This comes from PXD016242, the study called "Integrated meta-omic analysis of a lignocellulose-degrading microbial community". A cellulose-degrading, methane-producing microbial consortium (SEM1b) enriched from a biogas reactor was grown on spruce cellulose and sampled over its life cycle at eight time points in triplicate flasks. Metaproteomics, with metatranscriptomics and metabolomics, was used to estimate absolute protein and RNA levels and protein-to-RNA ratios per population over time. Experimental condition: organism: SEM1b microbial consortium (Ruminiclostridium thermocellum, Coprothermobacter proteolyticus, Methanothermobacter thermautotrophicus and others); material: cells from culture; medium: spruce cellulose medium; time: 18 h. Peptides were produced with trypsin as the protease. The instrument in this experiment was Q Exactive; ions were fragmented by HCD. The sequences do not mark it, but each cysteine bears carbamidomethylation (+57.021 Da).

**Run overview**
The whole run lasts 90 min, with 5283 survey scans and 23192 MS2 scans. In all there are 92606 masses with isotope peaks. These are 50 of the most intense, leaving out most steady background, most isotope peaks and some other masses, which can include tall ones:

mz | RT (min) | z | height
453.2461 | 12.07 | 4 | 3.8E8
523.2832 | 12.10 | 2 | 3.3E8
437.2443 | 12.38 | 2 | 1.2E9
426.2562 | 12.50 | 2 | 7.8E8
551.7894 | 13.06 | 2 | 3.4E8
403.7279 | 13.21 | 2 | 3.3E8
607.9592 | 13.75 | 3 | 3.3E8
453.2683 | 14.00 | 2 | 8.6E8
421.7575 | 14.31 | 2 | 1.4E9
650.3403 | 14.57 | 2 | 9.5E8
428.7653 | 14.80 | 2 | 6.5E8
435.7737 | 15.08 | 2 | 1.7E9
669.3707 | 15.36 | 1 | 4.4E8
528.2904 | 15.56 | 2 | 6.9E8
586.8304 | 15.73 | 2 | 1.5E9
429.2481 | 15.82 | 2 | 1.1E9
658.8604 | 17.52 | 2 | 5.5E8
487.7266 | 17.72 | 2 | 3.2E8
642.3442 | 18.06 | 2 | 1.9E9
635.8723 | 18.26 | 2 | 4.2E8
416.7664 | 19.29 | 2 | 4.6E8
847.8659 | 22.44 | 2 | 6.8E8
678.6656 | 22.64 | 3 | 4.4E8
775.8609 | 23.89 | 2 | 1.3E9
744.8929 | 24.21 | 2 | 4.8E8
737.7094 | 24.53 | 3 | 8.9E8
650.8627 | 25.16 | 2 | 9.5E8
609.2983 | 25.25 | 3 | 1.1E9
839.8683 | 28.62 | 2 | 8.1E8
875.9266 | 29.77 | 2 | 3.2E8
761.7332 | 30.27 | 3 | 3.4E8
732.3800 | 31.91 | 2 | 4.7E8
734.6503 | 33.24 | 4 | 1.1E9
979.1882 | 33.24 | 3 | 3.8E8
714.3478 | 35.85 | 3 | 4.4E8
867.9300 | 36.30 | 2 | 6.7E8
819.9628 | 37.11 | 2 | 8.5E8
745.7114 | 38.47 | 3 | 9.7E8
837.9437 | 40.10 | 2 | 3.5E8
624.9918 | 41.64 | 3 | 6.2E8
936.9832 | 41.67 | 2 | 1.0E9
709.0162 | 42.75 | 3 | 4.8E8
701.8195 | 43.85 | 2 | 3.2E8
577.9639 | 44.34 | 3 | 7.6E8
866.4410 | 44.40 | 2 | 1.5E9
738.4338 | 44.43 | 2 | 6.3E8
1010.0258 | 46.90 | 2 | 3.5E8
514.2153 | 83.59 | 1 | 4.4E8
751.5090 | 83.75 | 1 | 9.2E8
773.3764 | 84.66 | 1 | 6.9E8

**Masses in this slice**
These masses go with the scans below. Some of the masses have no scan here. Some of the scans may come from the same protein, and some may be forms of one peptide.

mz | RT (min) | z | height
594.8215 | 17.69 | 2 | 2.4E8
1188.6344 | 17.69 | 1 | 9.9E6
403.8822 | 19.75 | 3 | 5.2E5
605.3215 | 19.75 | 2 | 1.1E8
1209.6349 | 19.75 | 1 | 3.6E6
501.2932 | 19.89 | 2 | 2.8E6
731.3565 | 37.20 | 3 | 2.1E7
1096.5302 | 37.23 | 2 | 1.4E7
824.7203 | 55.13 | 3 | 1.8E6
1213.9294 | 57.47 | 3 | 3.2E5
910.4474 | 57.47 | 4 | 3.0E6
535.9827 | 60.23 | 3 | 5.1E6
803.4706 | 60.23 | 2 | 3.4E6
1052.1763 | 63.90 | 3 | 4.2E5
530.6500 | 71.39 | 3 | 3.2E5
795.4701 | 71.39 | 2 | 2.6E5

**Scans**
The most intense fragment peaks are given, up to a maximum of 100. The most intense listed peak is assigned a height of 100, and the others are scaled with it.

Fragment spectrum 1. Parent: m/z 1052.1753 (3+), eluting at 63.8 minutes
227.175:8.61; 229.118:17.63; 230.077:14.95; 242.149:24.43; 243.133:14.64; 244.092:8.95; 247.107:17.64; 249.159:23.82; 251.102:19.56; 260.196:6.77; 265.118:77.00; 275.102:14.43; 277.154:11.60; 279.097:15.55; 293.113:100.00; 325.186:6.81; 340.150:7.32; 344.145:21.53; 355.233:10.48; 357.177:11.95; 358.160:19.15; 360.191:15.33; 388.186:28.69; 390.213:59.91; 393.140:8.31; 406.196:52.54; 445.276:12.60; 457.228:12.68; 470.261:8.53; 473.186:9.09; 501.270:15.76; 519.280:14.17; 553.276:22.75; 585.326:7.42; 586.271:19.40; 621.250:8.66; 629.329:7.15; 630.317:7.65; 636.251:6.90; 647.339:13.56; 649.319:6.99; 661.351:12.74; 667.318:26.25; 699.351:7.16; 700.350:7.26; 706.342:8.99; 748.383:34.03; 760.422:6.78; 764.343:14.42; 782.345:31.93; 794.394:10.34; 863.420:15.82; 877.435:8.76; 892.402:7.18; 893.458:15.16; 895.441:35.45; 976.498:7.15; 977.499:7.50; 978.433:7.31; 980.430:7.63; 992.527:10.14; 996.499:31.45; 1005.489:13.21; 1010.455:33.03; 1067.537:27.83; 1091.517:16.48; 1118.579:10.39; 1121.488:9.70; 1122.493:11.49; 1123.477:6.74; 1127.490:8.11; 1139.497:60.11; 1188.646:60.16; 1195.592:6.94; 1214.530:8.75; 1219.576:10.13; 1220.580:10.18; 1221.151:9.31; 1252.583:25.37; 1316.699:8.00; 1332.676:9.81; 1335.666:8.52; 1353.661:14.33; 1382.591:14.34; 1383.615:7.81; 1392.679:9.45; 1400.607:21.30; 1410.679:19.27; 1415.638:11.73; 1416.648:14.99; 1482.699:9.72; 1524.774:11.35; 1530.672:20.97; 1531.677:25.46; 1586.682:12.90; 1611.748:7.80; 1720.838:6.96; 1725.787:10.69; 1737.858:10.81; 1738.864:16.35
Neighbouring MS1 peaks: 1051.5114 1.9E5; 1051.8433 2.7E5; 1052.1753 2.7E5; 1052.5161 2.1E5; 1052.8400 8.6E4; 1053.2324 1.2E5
Top hit: EYILQLDYKEDLVDYIEDIDNYWGK isolated at M+2 (99%)
Source protein: DUF1911 domain-containing protein (Cthe_1196, A3DEP9, Acetivibrio thermocellus)
Fragment matches: b2+ at 293.113, a2+ at 265.118, y9+ at 1139.497, y3+ at 390.213, b3+ at 406.196, y8+ at 1010.455, y6+ at 782.345, b3-H2O+ at 388.186, y5+ at 667.318, y12+ M+1 at 1531.677, y10+ at 1252.583, LQ internal at 242.149, YI-CO internal at 249.159, y4+ at 553.276, DID internal at 344.145, y12+ at 1530.672, DY-CO internal at 251.102, b11+ at 1410.679, EDL internal at 358.160, LD internal at 229.118, b14+ M+1 at 1738.864, b4-H2O+ at 501.270, DY internal at 279.097, y11+ M+1 at 1416.648, DN internal at 230.077, IE internal at 243.133, b2-H2O+ at 275.102, b4+ at 519.280, b5+ at 647.339, EDLV internal at 457.228, QLD internal at 357.177, y11+ at 1415.638, YI internal at 277.154, y9-H2O+ M+1 at 1122.493, b14+ at 1737.858, y14-NH3+ at 1725.787, ILQ internal at 355.233, y9-H2O+ at 1121.488, EDID internal at 473.186, IL internal at 227.175, LQLD internal at 470.261, DNY internal at 393.140, b5-NH3+ at 630.317, EDL-H2O internal at 340.150, b5-H2O+ at 629.329, b14-NH3+ at 1720.838, b6+ at 760.422

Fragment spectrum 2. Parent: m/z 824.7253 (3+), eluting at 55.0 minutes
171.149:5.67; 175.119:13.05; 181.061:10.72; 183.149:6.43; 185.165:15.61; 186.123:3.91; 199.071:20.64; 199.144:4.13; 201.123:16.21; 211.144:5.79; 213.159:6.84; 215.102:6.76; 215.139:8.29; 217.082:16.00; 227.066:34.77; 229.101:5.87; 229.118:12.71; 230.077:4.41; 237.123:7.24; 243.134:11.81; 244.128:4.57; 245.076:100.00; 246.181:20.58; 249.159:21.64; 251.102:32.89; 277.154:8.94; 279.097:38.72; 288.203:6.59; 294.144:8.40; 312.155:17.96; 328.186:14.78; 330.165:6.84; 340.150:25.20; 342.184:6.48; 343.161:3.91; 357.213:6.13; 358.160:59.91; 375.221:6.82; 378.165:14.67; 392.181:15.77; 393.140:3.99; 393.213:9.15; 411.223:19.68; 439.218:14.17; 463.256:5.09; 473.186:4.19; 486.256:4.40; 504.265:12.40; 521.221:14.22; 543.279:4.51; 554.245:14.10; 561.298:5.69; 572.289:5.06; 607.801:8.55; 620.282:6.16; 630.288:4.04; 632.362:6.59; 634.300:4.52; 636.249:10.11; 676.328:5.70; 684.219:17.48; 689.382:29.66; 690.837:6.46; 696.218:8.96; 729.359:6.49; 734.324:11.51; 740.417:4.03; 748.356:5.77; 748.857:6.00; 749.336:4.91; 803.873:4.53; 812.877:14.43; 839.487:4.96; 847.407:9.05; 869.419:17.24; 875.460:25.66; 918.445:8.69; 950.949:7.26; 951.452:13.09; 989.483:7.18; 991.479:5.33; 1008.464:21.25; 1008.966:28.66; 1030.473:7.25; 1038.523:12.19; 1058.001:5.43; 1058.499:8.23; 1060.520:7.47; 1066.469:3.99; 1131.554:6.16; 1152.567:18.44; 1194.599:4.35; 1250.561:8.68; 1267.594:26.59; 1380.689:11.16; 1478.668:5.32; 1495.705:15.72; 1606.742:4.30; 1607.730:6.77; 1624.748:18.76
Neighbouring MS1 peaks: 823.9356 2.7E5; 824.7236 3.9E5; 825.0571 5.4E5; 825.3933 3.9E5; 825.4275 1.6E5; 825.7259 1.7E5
Top hit: EDLVDYIEDIDNYWGKEEVK (90%)
Source protein: DUF1911 domain-containing protein (Cthe_1196, A3DEP9, Acetivibrio thermocellus)
Fragment matches: b2+ at 245.076, b3+ at 358.160, DY internal at 279.097, b2-H2O+ at 227.066, DY-CO internal at 251.102, y6+ at 689.382, y16++ M+1 at 1008.966, y10+ at 1267.594, y7+ at 875.460, b3-H2O+ at 340.150, YI-CO internal at 249.159, y16++ at 1008.464, y2+ at 246.181, y13+ at 1624.748, y9+ at 1152.567, y14++ at 869.419, DL-CO internal at 201.123, a2+ at 217.082, DYI internal at 392.181, y12+ at 1495.705, LV-CO internal at 185.165, DLV internal at 328.186, VDY internal at 378.165, y13++ at 812.877, DYIE internal at 521.221, b4-H2O+ at 439.218, b5-H2O+ at 554.245, y15++ M+1 at 951.452, DL internal at 229.118, y4+ at 504.265, y8+ at 1038.523, IE internal at 243.134, y11+ at 1380.689, YI internal at 277.154, y10-NH3+ at 1250.561, IE-CO internal at 215.139, y17++ M+1 at 1058.499, y15++ at 950.949, LV internal at 213.159, a3+ at 330.165, y3+ at 375.221, y13-NH3+ at 1607.730, VD internal at 215.102, y5+ at 632.362, y11++ at 690.837, y3-H2O+ at 357.213, y12++ M+1 at 748.857, y12++ at 748.356, y17++ at 1058.001, y12-NH3+ at 1478.668, y13-H2O++ at 803.873, y10++ at 634.300, DN internal at 230.077, y4-H2O+ at 486.256, y13-H2O+ at 1606.742, EDID internal at 473.186, DNY internal at 393.140, IDN internal at 343.161, GK internal at 186.123

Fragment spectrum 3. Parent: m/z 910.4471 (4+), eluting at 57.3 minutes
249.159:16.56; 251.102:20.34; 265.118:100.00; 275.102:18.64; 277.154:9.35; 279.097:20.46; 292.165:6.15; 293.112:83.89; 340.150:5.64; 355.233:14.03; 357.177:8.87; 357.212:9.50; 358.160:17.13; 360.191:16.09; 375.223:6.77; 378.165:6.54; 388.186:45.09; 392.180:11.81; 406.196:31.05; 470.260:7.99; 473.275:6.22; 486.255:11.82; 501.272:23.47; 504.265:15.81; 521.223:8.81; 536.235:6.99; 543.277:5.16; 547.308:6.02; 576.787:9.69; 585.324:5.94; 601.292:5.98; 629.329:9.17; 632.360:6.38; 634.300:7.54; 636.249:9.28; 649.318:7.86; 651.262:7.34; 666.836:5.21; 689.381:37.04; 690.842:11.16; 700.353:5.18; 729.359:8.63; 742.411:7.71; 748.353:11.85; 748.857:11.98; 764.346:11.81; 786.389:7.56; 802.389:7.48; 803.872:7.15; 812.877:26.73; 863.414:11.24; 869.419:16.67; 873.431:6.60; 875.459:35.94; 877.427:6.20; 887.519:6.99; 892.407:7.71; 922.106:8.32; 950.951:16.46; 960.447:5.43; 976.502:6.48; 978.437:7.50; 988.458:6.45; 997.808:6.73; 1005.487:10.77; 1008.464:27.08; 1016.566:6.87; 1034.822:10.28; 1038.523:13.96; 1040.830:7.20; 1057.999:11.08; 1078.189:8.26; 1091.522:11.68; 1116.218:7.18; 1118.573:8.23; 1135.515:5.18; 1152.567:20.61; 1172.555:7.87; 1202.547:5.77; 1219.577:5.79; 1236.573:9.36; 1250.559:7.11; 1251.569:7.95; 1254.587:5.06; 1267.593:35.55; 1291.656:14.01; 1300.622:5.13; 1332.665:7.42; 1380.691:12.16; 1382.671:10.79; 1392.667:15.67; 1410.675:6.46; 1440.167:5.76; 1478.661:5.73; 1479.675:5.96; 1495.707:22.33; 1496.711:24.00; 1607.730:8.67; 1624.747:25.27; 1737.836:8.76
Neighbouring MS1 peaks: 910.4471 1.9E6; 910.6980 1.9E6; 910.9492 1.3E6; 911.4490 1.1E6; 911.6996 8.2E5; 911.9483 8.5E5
Top hit: EYILQLDYKEDLVDYIEDIDNYWGKEEVK isolated at M+1 (99%)
Source protein: DUF1911 domain-containing protein (Cthe_1196, A3DEP9, Acetivibrio thermocellus)
Fragment matches: a2+ at 265.118, b2+ at 293.112, b3-H2O+ at 388.186, y6+ at 689.381, y10+ at 1267.593, b3+ at 406.196, y16++ at 1008.464, y13++ at 812.877, y13+ at 1624.747, y12+ M+1 at 1496.711, b4-H2O+ at 501.272, y12+ at 1495.707, y9+ at 1152.567, DY internal at 279.097, DY-CO internal at 251.102, b2-H2O+ at 275.102, EDL internal at 358.160, YI-CO internal at 249.159, y4+ at 504.265, b11-H2O+ at 1392.667, ILQ internal at 355.233, y12++ M+1 at 748.857, y12++ at 748.353, y4-H2O+ at 486.255, LDY internal at 392.180, y11++ at 690.842, y17++ at 1057.999, y9++ at 576.787, y3-H2O+ at 357.212, y20++ at 1236.573, YI internal at 277.154, b5-H2O+ at 629.329, QLD internal at 357.177, DYIE internal at 521.223, y13-NH3+ at 1607.730, y26+++ at 1078.189, LQLD internal at 470.260, y10-NH3+ M+1 at 1251.569, b6-H2O+ at 742.411, y10++ at 634.300, y13-H2O++ at 803.872, y10-NH3+ at 1250.559, DYKE internal at 536.235, y3+ at 375.223, y24+++ at 997.808, VDY internal at 378.165, b11+ at 1410.675, y5+ at 632.360, YK internal at 292.165, EDL-H2O internal at 340.150, b21++ at 1300.622

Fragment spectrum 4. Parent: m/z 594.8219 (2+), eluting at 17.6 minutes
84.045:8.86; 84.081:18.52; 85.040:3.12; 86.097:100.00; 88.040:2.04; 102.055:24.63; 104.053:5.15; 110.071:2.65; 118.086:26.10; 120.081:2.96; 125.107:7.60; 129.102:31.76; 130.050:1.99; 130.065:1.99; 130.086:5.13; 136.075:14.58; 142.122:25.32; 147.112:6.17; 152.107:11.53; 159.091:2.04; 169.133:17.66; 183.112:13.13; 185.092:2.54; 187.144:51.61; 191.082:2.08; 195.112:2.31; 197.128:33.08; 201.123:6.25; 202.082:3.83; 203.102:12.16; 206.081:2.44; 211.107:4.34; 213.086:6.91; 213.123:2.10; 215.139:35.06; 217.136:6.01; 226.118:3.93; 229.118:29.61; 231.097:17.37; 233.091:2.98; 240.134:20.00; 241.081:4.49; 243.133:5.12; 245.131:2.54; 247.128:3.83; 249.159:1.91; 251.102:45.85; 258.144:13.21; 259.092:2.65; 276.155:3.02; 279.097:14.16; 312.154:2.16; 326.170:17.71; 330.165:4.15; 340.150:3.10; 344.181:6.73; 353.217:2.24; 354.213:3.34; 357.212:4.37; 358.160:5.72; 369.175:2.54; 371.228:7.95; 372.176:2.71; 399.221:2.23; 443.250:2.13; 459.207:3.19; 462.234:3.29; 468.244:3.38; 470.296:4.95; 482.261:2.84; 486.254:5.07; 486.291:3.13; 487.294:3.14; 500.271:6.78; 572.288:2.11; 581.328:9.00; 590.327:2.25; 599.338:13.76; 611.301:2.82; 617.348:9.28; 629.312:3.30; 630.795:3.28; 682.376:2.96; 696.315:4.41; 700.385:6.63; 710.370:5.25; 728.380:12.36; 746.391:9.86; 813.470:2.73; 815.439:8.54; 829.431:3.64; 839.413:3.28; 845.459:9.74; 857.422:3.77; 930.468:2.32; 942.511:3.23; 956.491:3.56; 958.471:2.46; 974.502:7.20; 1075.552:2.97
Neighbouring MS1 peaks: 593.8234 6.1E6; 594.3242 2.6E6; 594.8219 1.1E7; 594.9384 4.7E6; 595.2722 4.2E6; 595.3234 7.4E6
Top hit: LTEVEKIEEV (99%)
Source protein: DUF1911 domain-containing protein (Cthe_1196, A3DEP9, Acetivibrio thermocellus)
Fragment matches: immonium L/I at 86.097, a2+ at 187.144, b2+ at 215.139, b2-H2O+ at 197.128, y2-H2O+ at 229.118, y1+ at 118.086, immonium E at 102.055, EK-H2O internal at 240.134, immonium K-NH3 at 84.081, b3-H2O+ at 326.170, TE internal at 231.097, y5-H2O+ at 599.338, EK internal at 258.144, y6-H2O+ at 728.380, TE-CO internal at 203.102, y6+ at 746.391, y7+ at 845.459, y5+ at 617.348, immonium E-H2O at 84.045, EKI internal at 371.228, y8+ at 974.502, TE-H2O internal at 213.086, EKIE internal at 500.271, b3+ at 344.181, b6+ at 700.385, y3-H2O+ at 358.160, IE internal at 243.133, EVEK internal at 486.254, VEKI internal at 470.296, EE-H2O internal at 241.081, VEK internal at 357.212, TEV internal at 330.165, y2+ at 247.128, y8-H2O+ at 956.491, b8+ at 942.511, TEVE internal at 459.207, y9+ at 1075.552, b6-H2O+ at 682.376, b7+ at 813.470, IEE internal at 372.176, EE internal at 259.092, EKI-H2O internal at 353.217, TEV-H2O internal at 312.154, b4+ at 443.250, b5+ at 572.288

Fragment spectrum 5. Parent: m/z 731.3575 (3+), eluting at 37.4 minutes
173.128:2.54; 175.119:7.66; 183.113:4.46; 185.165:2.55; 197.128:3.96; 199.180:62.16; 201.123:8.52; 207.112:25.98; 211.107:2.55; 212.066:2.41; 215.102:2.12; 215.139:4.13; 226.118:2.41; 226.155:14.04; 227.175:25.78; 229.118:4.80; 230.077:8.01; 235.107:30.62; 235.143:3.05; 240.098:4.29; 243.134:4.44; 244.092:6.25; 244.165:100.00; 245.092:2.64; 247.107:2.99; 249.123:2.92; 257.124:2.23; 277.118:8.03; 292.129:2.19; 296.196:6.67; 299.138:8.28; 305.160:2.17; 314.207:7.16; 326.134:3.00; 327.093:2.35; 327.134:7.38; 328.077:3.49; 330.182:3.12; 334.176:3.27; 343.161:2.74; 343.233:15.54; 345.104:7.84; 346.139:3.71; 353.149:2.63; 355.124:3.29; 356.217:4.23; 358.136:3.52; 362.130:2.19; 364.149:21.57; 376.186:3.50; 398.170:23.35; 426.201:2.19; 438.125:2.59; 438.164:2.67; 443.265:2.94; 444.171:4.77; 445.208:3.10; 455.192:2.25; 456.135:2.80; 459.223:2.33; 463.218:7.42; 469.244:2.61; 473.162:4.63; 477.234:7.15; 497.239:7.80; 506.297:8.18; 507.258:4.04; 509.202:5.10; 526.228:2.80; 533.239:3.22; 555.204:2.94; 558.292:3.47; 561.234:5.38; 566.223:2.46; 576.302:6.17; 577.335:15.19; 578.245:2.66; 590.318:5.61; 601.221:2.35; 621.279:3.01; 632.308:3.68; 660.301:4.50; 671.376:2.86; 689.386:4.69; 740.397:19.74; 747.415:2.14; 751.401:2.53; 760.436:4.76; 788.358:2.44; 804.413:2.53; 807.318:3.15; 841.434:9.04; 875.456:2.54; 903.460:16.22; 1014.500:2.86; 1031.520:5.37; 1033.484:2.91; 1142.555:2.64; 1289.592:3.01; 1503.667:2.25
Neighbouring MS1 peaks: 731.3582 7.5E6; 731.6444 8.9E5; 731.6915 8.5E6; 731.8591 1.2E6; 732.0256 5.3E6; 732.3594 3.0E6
Top hit: LISFEVDNDQQYYAYVPK (99%)
Source protein: DUF1911 domain-containing protein (Cthe_1196, A3DEP9, Acetivibrio thermocellus)
Fragment matches: y2+ at 244.165, a2+ at 199.180, SF internal at 235.107, SF-CO internal at 207.112, b2+ at 227.175, YYA internal at 398.170, SFE internal at 364.149, y6+ at 740.397, y7+ at 903.460, y3+ at 343.233, y5+ at 577.335, y2-H2O+ at 226.155, IS internal at 201.123, YY-CO internal at 299.138, y4+ at 506.297, FE internal at 277.118, DN internal at 230.077, DND internal at 345.104, YAYV internal at 497.239, SFEV internal at 463.218, YY internal at 327.134, b3+ at 314.207, ISFE internal at 477.234, b3-H2O+ at 296.196, DQ internal at 244.092, b5+ at 590.318, YYAY internal at 561.234, y8+ at 1031.520, EV internal at 229.118, VDND internal at 444.171, b6+ at 689.386, DNDQ internal at 473.162, IS-H2O internal at 183.113, VP internal at 197.128, SFE-H2O internal at 346.139, NDQ internal at 358.136, FEV internal at 376.186, AYV internal at 334.176, b11+ at 1289.592, b4-H2O+ at 443.265, FE-CO internal at 249.123, b9+ at 1033.484, b6-H2O+ at 671.376, y8-NH3+ at 1014.500, QYYA internal at 526.228, y9-NH3+ at 1142.555, EV-H2O internal at 211.107, IS-CO internal at 173.128, b7+ at 804.413, QYY internal at 455.192, y12+ at 1503.667, QQ internal at 257.124, QY internal at 292.129, VD internal at 215.102

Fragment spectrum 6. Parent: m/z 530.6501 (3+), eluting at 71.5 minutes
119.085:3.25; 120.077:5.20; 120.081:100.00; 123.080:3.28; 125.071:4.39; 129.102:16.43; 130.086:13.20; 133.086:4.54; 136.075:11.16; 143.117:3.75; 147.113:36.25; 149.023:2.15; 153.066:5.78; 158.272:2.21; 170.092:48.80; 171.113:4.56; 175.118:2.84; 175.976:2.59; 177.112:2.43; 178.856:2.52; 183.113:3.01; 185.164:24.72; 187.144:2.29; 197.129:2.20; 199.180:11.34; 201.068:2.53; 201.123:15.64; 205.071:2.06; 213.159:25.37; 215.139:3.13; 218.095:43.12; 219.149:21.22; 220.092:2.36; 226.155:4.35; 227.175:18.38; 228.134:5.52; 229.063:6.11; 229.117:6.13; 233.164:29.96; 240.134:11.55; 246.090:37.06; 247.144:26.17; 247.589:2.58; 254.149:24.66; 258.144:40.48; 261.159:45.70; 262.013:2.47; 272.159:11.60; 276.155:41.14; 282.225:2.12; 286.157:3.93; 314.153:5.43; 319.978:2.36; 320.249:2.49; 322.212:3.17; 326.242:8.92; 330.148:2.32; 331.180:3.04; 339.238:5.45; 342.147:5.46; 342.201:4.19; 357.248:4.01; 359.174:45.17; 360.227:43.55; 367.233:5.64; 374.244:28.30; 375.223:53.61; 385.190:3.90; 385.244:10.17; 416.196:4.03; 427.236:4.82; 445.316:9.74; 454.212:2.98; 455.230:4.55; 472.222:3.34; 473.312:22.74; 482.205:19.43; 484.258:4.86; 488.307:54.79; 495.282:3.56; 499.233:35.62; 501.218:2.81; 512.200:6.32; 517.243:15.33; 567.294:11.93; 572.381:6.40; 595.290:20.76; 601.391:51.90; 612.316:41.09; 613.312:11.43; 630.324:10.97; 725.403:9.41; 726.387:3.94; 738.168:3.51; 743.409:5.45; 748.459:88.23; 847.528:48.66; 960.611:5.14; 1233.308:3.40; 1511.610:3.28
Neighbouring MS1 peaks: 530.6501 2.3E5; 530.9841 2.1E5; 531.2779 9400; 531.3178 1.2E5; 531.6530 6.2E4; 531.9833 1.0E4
Top hit: NMLGTIIVFLLVEK (99%)
Source protein: DUF1911 domain-containing protein (Cthe_1196, A3DEP9, Acetivibrio thermocellus)
Fragment matches: immonium F at 120.081, y6+ at 748.459, y4+ at 488.307, y3+ at 375.223, y5+ at 601.391, y7+ at 847.528, FL internal at 261.159, b3+ at 359.174, IVF internal at 360.227, a2+ at 218.095, y2+ at 276.155, b6-H2O+ at 612.316, y2-H2O+ at 258.144, b2+ at 246.090, y1+ at 147.113, b5-H2O+ at 499.233, FL-CO internal at 233.164, FLL internal at 374.244, VF internal at 247.144, IV internal at 213.159, IV-CO internal at 185.164, LGT-H2O internal at 254.149, IIVF internal at 473.312, VF-CO internal at 219.149, II internal at 227.175, y1-H2O+ at 129.102, VE-CO internal at 201.123, b5+ at 517.243, y1-NH3+ at 130.086, LGT internal at 272.159, II-CO internal at 199.180, b6+ at 630.324, LGTI internal at 385.244, b7-H2O+ at 725.403, IIV internal at 326.242, VE internal at 229.117, b2-NH3+ at 229.063, b3-NH3+ at 342.147, b7+ at 743.409, y8+ at 960.611, LG internal at 171.113, LVE internal at 342.201, b4+ at 416.196, b7-NH3+ at 726.387, LG-CO internal at 143.117, TI internal at 215.139, a3+ at 331.180, TI-CO internal at 187.144, TI-H2O internal at 197.129

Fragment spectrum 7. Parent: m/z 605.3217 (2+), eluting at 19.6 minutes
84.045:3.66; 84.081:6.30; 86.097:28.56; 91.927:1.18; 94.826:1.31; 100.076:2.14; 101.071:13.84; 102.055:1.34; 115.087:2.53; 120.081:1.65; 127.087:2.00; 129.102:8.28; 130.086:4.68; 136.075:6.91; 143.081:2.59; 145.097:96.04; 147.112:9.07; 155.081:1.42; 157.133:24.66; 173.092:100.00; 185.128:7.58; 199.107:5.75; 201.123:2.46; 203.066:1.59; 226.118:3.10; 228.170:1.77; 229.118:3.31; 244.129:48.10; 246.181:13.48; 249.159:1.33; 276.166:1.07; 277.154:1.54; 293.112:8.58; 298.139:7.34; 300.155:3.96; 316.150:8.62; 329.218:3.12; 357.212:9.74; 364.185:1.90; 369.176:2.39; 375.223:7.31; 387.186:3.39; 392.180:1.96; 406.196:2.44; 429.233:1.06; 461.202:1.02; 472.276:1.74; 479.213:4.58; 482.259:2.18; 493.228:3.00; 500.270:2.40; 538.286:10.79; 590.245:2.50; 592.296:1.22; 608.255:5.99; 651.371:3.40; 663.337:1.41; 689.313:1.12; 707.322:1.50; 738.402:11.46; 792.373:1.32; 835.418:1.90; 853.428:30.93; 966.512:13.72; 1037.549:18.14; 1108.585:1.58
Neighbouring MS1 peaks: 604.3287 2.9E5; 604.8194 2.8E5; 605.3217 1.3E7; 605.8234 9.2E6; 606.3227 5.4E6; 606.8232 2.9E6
Top hit: TAAIDSLYEVK (99%)
Source protein: DUF1911 domain-containing protein (Cthe_1196, A3DEP9, Acetivibrio thermocellus)
Fragment matches: b2+ at 173.092, a2+ at 145.097, b3+ at 244.129, y7+ at 853.428, immonium L/I at 86.097, AI-CO internal at 157.133, y9+ at 1037.549, y8+ at 966.512, y2+ at 246.181, y6+ at 738.402, y4+ at 538.286, b4+ at 357.212, y1+ at 147.112, IDS internal at 316.150, YE internal at 293.112, y1-H2O+ at 129.102, AI internal at 185.128, IDS-H2O internal at 298.139, y3+ at 375.223, immonium Y at 136.075, immonium K-NH3 at 84.081, y1-NH3+ at 130.086, DSLY internal at 479.213, AID internal at 300.155, immonium E-H2O at 84.045, y5+ at 651.371, AIDS internal at 387.186, ID internal at 229.118, a4+ at 329.218, b3-H2O+ at 226.118, SLYE internal at 493.228, AA internal at 143.081, AA-CO internal at 115.087, SL internal at 201.123, LYE internal at 406.196, YEV internal at 392.180, SLY internal at 364.185, b8+ at 835.418, y2-H2O+ at 228.170, DS internal at 203.066, y10+ at 1108.585, LY internal at 277.154, b2-H2O+ at 155.081, immonium E at 102.055, LY-CO internal at 249.159, IDSL internal at 429.233

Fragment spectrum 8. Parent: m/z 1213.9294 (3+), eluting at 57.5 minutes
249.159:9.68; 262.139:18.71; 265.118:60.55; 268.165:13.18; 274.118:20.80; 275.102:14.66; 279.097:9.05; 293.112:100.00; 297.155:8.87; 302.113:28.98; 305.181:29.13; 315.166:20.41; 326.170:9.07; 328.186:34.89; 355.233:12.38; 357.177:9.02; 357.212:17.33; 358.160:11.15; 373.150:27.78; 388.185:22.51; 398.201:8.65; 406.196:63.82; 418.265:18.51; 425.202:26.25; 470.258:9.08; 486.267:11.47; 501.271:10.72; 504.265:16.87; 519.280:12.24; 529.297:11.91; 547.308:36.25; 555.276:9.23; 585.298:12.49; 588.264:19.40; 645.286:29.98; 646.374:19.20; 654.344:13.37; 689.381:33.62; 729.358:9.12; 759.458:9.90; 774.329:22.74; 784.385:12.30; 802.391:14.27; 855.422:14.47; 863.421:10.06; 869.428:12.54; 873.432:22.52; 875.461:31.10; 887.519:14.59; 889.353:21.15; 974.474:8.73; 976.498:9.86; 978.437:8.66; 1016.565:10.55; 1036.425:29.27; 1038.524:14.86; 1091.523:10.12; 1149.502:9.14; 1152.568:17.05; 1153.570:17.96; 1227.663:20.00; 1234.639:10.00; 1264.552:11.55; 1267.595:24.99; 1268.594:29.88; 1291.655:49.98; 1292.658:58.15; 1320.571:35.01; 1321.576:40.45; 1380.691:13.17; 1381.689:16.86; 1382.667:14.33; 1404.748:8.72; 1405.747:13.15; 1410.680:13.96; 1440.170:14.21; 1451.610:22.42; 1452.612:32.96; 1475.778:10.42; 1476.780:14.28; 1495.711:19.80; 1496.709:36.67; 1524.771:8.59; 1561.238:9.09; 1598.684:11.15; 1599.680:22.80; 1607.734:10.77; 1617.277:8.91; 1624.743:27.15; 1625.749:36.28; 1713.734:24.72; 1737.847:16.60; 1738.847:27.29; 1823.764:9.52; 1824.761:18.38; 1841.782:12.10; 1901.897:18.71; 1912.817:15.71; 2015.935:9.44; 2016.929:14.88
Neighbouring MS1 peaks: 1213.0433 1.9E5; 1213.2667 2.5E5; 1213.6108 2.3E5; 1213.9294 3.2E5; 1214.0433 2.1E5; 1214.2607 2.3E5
Top hit: EYILQLDYKEDLVDYIEDIDNYWGKEEVK isolated at M+2 (85%); alternatively EYILQLDYKEDLVDYIEDIDN(deam)YWGKEEVK isolated at M+1 (10%)
Deamidation and a 13C precursor both add about 1 Da.
Source protein: DUF1911 domain-containing protein (Cthe_1196, A3DEP9, Acetivibrio thermocellus)
Fragment matches under the best match: b2+ at 293.112, b3+ at 406.196, a2+ at 265.118, y12+ M+1 at 1496.709, y13+ M+1 at 1625.749, DLV internal at 328.186, y6+ at 689.381, b7+ at 875.461, y10+ M+1 at 1268.594, b14+ M+1 at 1738.847, y13+ at 1624.743, y10+ at 1267.595, b3-H2O+ at 388.185, GKE internal at 315.166, y12+ at 1495.711, y9+ M+1 at 1153.570, y3-H2O+ at 357.212, y9+ at 1152.568, y4+ at 504.265, y11+ M+1 at 1381.689, b14+ at 1737.847, y16+ M+1 at 2016.929, b8+ at 1038.524, b2-H2O+ at 275.102, b11+ at 1410.680, y11+ at 1380.691, b14++ at 869.428, ILQ internal at 355.233, b4+ at 519.280, EDL internal at 358.160, y13-NH3+ at 1607.734, b4-H2O+ at 501.271, y16+ at 2015.935, LQLD internal at 470.258, QLD internal at 357.177, GKE-H2O internal at 297.155

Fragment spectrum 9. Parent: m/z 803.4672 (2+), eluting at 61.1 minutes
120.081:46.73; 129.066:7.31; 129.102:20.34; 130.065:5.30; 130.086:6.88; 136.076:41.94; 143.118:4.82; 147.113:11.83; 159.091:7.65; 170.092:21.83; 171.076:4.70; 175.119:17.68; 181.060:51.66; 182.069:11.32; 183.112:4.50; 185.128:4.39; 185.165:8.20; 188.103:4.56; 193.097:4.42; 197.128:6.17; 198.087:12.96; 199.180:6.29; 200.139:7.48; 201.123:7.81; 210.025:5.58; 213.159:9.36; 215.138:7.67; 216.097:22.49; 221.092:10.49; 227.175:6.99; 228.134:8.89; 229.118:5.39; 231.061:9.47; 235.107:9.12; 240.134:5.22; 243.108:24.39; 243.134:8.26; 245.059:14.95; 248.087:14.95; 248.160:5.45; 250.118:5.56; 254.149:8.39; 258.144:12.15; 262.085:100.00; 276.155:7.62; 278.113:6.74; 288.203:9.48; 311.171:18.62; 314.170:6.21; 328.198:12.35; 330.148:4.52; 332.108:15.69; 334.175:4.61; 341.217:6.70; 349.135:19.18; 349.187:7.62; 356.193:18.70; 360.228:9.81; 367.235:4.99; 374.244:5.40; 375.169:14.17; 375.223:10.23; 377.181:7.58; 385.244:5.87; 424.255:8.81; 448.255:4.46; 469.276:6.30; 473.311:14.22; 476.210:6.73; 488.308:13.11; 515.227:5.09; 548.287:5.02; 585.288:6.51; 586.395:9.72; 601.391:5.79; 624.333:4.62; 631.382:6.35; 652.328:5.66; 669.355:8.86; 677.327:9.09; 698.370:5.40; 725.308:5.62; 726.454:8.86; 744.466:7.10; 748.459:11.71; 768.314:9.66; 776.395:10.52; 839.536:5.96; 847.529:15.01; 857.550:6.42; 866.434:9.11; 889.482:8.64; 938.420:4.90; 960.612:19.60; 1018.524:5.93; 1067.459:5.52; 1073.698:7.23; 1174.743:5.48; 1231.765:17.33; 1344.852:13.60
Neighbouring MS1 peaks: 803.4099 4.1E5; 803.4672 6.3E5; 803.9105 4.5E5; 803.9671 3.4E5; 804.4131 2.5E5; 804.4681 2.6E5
Compared with scan 6, this peptide measures about 15.99 Da heavier. Shared peaks include that scan's y1+, y2+, y3+, y4+, y5+, y6+, y7+ and y8+. Shifted by that mass: scan 6's b2+ to 262.085, b3+ to 375.169.
Top hit: NM(ox)LGTIIVFLLVEK (99%)
Source protein: DUF1911 domain-containing protein (Cthe_1196, A3DEP9, Acetivibrio thermocellus)
Fragment matches: b2+ at 262.085, immonium F at 120.081, y1-H2O+ at 129.102, y8+ at 960.612, b3-CH4SO+ at 311.171, y11+ at 1231.765, y7+ at 847.529, b2-NH3+ at 245.059, IIVF internal at 473.311, b3+ at 375.169, y12+ at 1344.852, y4+ at 488.308, b2-CH4SO+ at 198.087, y2-H2O+ at 258.144, y1+ at 147.113, y6+ at 748.459, y3+ at 375.223, IVF internal at 360.228, y2+ at 276.155, y9+ at 1073.698, y1-NH3+ at 130.086, LGTI internal at 385.244, y5+ at 601.391, y10+ at 1174.743, FLL internal at 374.244, b5-H2O+ at 515.227

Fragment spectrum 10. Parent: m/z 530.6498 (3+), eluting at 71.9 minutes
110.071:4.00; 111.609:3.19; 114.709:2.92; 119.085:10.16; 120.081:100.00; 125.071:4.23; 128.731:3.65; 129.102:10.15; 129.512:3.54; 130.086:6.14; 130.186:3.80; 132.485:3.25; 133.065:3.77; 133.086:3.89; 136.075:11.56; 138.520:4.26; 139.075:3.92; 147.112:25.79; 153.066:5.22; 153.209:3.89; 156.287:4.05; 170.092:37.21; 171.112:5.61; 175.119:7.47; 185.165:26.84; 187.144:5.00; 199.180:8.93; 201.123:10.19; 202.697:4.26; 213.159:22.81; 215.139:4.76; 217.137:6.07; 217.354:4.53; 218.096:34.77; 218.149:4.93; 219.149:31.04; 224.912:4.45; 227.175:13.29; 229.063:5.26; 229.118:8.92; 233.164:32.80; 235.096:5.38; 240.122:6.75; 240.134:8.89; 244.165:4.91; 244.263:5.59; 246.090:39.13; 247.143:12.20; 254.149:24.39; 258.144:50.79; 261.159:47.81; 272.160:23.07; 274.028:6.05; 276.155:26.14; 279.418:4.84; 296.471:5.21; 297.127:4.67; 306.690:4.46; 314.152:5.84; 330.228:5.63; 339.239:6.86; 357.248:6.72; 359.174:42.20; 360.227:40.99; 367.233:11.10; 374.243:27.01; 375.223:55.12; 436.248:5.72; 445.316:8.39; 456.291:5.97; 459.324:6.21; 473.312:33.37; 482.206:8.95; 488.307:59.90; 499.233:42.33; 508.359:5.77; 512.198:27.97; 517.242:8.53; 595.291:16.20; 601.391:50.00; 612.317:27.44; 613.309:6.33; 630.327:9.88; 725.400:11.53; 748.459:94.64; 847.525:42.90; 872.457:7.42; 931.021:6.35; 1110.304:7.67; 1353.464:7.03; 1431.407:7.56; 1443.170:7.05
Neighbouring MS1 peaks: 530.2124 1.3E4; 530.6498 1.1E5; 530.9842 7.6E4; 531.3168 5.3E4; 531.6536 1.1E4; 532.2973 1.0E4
The same precursor as scan 6 and at about the same time. Recurring here: that scan's b6+, y1+, y2+, y3+, y4+, y5+, y6+ and y7+.
Top hit: NMLGTIIVFLLVEK (99%)
Source protein: DUF1911 domain-containing protein (Cthe_1196, A3DEP9, Acetivibrio thermocellus)
Fragment matches: immonium F at 120.081, y6+ at 748.459, y4+ at 488.307, y3+ at 375.223, y2-H2O+ at 258.144, y5+ at 601.391, FL internal at 261.159, y7+ at 847.525, b5-H2O+ at 499.233, b3+ at 359.174, IVF internal at 360.227, b2+ at 246.090, a2+ at 218.096, IIVF internal at 473.312, FL-CO internal at 233.164, VF-CO internal at 219.149, b6-H2O+ at 612.317, FLL internal at 374.243, IV-CO internal at 185.165, y2+ at 276.155, y1+ at 147.112, LGT-H2O internal at 254.149, LGT internal at 272.160, IV internal at 213.159, II internal at 227.175, VF internal at 247.143, b7-H2O+ at 725.400, VE-CO internal at 201.123, y1-H2O+ at 129.102, b6+ at 630.327, II-CO internal at 199.180, VE internal at 229.118, b5+ at 517.242, y1-NH3+ at 130.086, LG internal at 171.112, b2-NH3+ at 229.063, TI-CO internal at 187.144, TI internal at 215.139

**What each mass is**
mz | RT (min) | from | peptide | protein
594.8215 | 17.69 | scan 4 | LTEVEKIEEV | DUF1911 domain-containing protein (A3DEP9)
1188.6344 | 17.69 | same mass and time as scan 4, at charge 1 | LTEVEKIEEV | DUF1911 domain-containing protein (A3DEP9)
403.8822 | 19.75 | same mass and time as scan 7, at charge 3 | TAAIDSLYEVK | DUF1911 domain-containing protein (A3DEP9)
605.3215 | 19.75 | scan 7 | TAAIDSLYEVK | DUF1911 domain-containing protein (A3DEP9)
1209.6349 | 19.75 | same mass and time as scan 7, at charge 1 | TAAIDSLYEVK | DUF1911 domain-containing protein (A3DEP9)
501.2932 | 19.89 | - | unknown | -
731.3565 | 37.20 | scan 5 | LISFEVDNDQQYYAYVPK | DUF1911 domain-containing protein (A3DEP9)
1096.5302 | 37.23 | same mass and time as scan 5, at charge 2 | LISFEVDNDQQYYAYVPK | DUF1911 domain-containing protein (A3DEP9)
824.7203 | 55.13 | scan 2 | EDLVDYIEDIDNYWGKEEVK | DUF1911 domain-containing protein (A3DEP9)
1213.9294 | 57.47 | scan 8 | EYILQLDYKEDLVDYIEDIDNYWGKEEVK isolated at M+2 | DUF1911 domain-containing protein (A3DEP9)
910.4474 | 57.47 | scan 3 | EYILQLDYKEDLVDYIEDIDNYWGKEEVK isolated at M+1 | DUF1911 domain-containing protein (A3DEP9)
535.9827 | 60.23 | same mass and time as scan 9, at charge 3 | NM(ox)LGTIIVFLLVEK | DUF1911 domain-containing protein (A3DEP9)
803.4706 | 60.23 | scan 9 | NM(ox)LGTIIVFLLVEK | DUF1911 domain-containing protein (A3DEP9)
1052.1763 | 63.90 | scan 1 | EYILQLDYKEDLVDYIEDIDNYWGK isolated at M+2 | DUF1911 domain-containing protein (A3DEP9)
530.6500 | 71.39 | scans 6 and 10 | NMLGTIIVFLLVEK | DUF1911 domain-containing protein (A3DEP9)
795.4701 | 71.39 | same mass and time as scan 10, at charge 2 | NMLGTIIVFLLVEK | DUF1911 domain-containing protein (A3DEP9)

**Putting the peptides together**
- Scans 1, 2, 3, 4, 5, 6, 7, 8, 9 and 10: 7 peptides of DUF1911 domain-containing protein (Cthe_1196, A3DEP9, Acetivibrio thermocellus). These scans cover residues 331-412 of its 412 residues.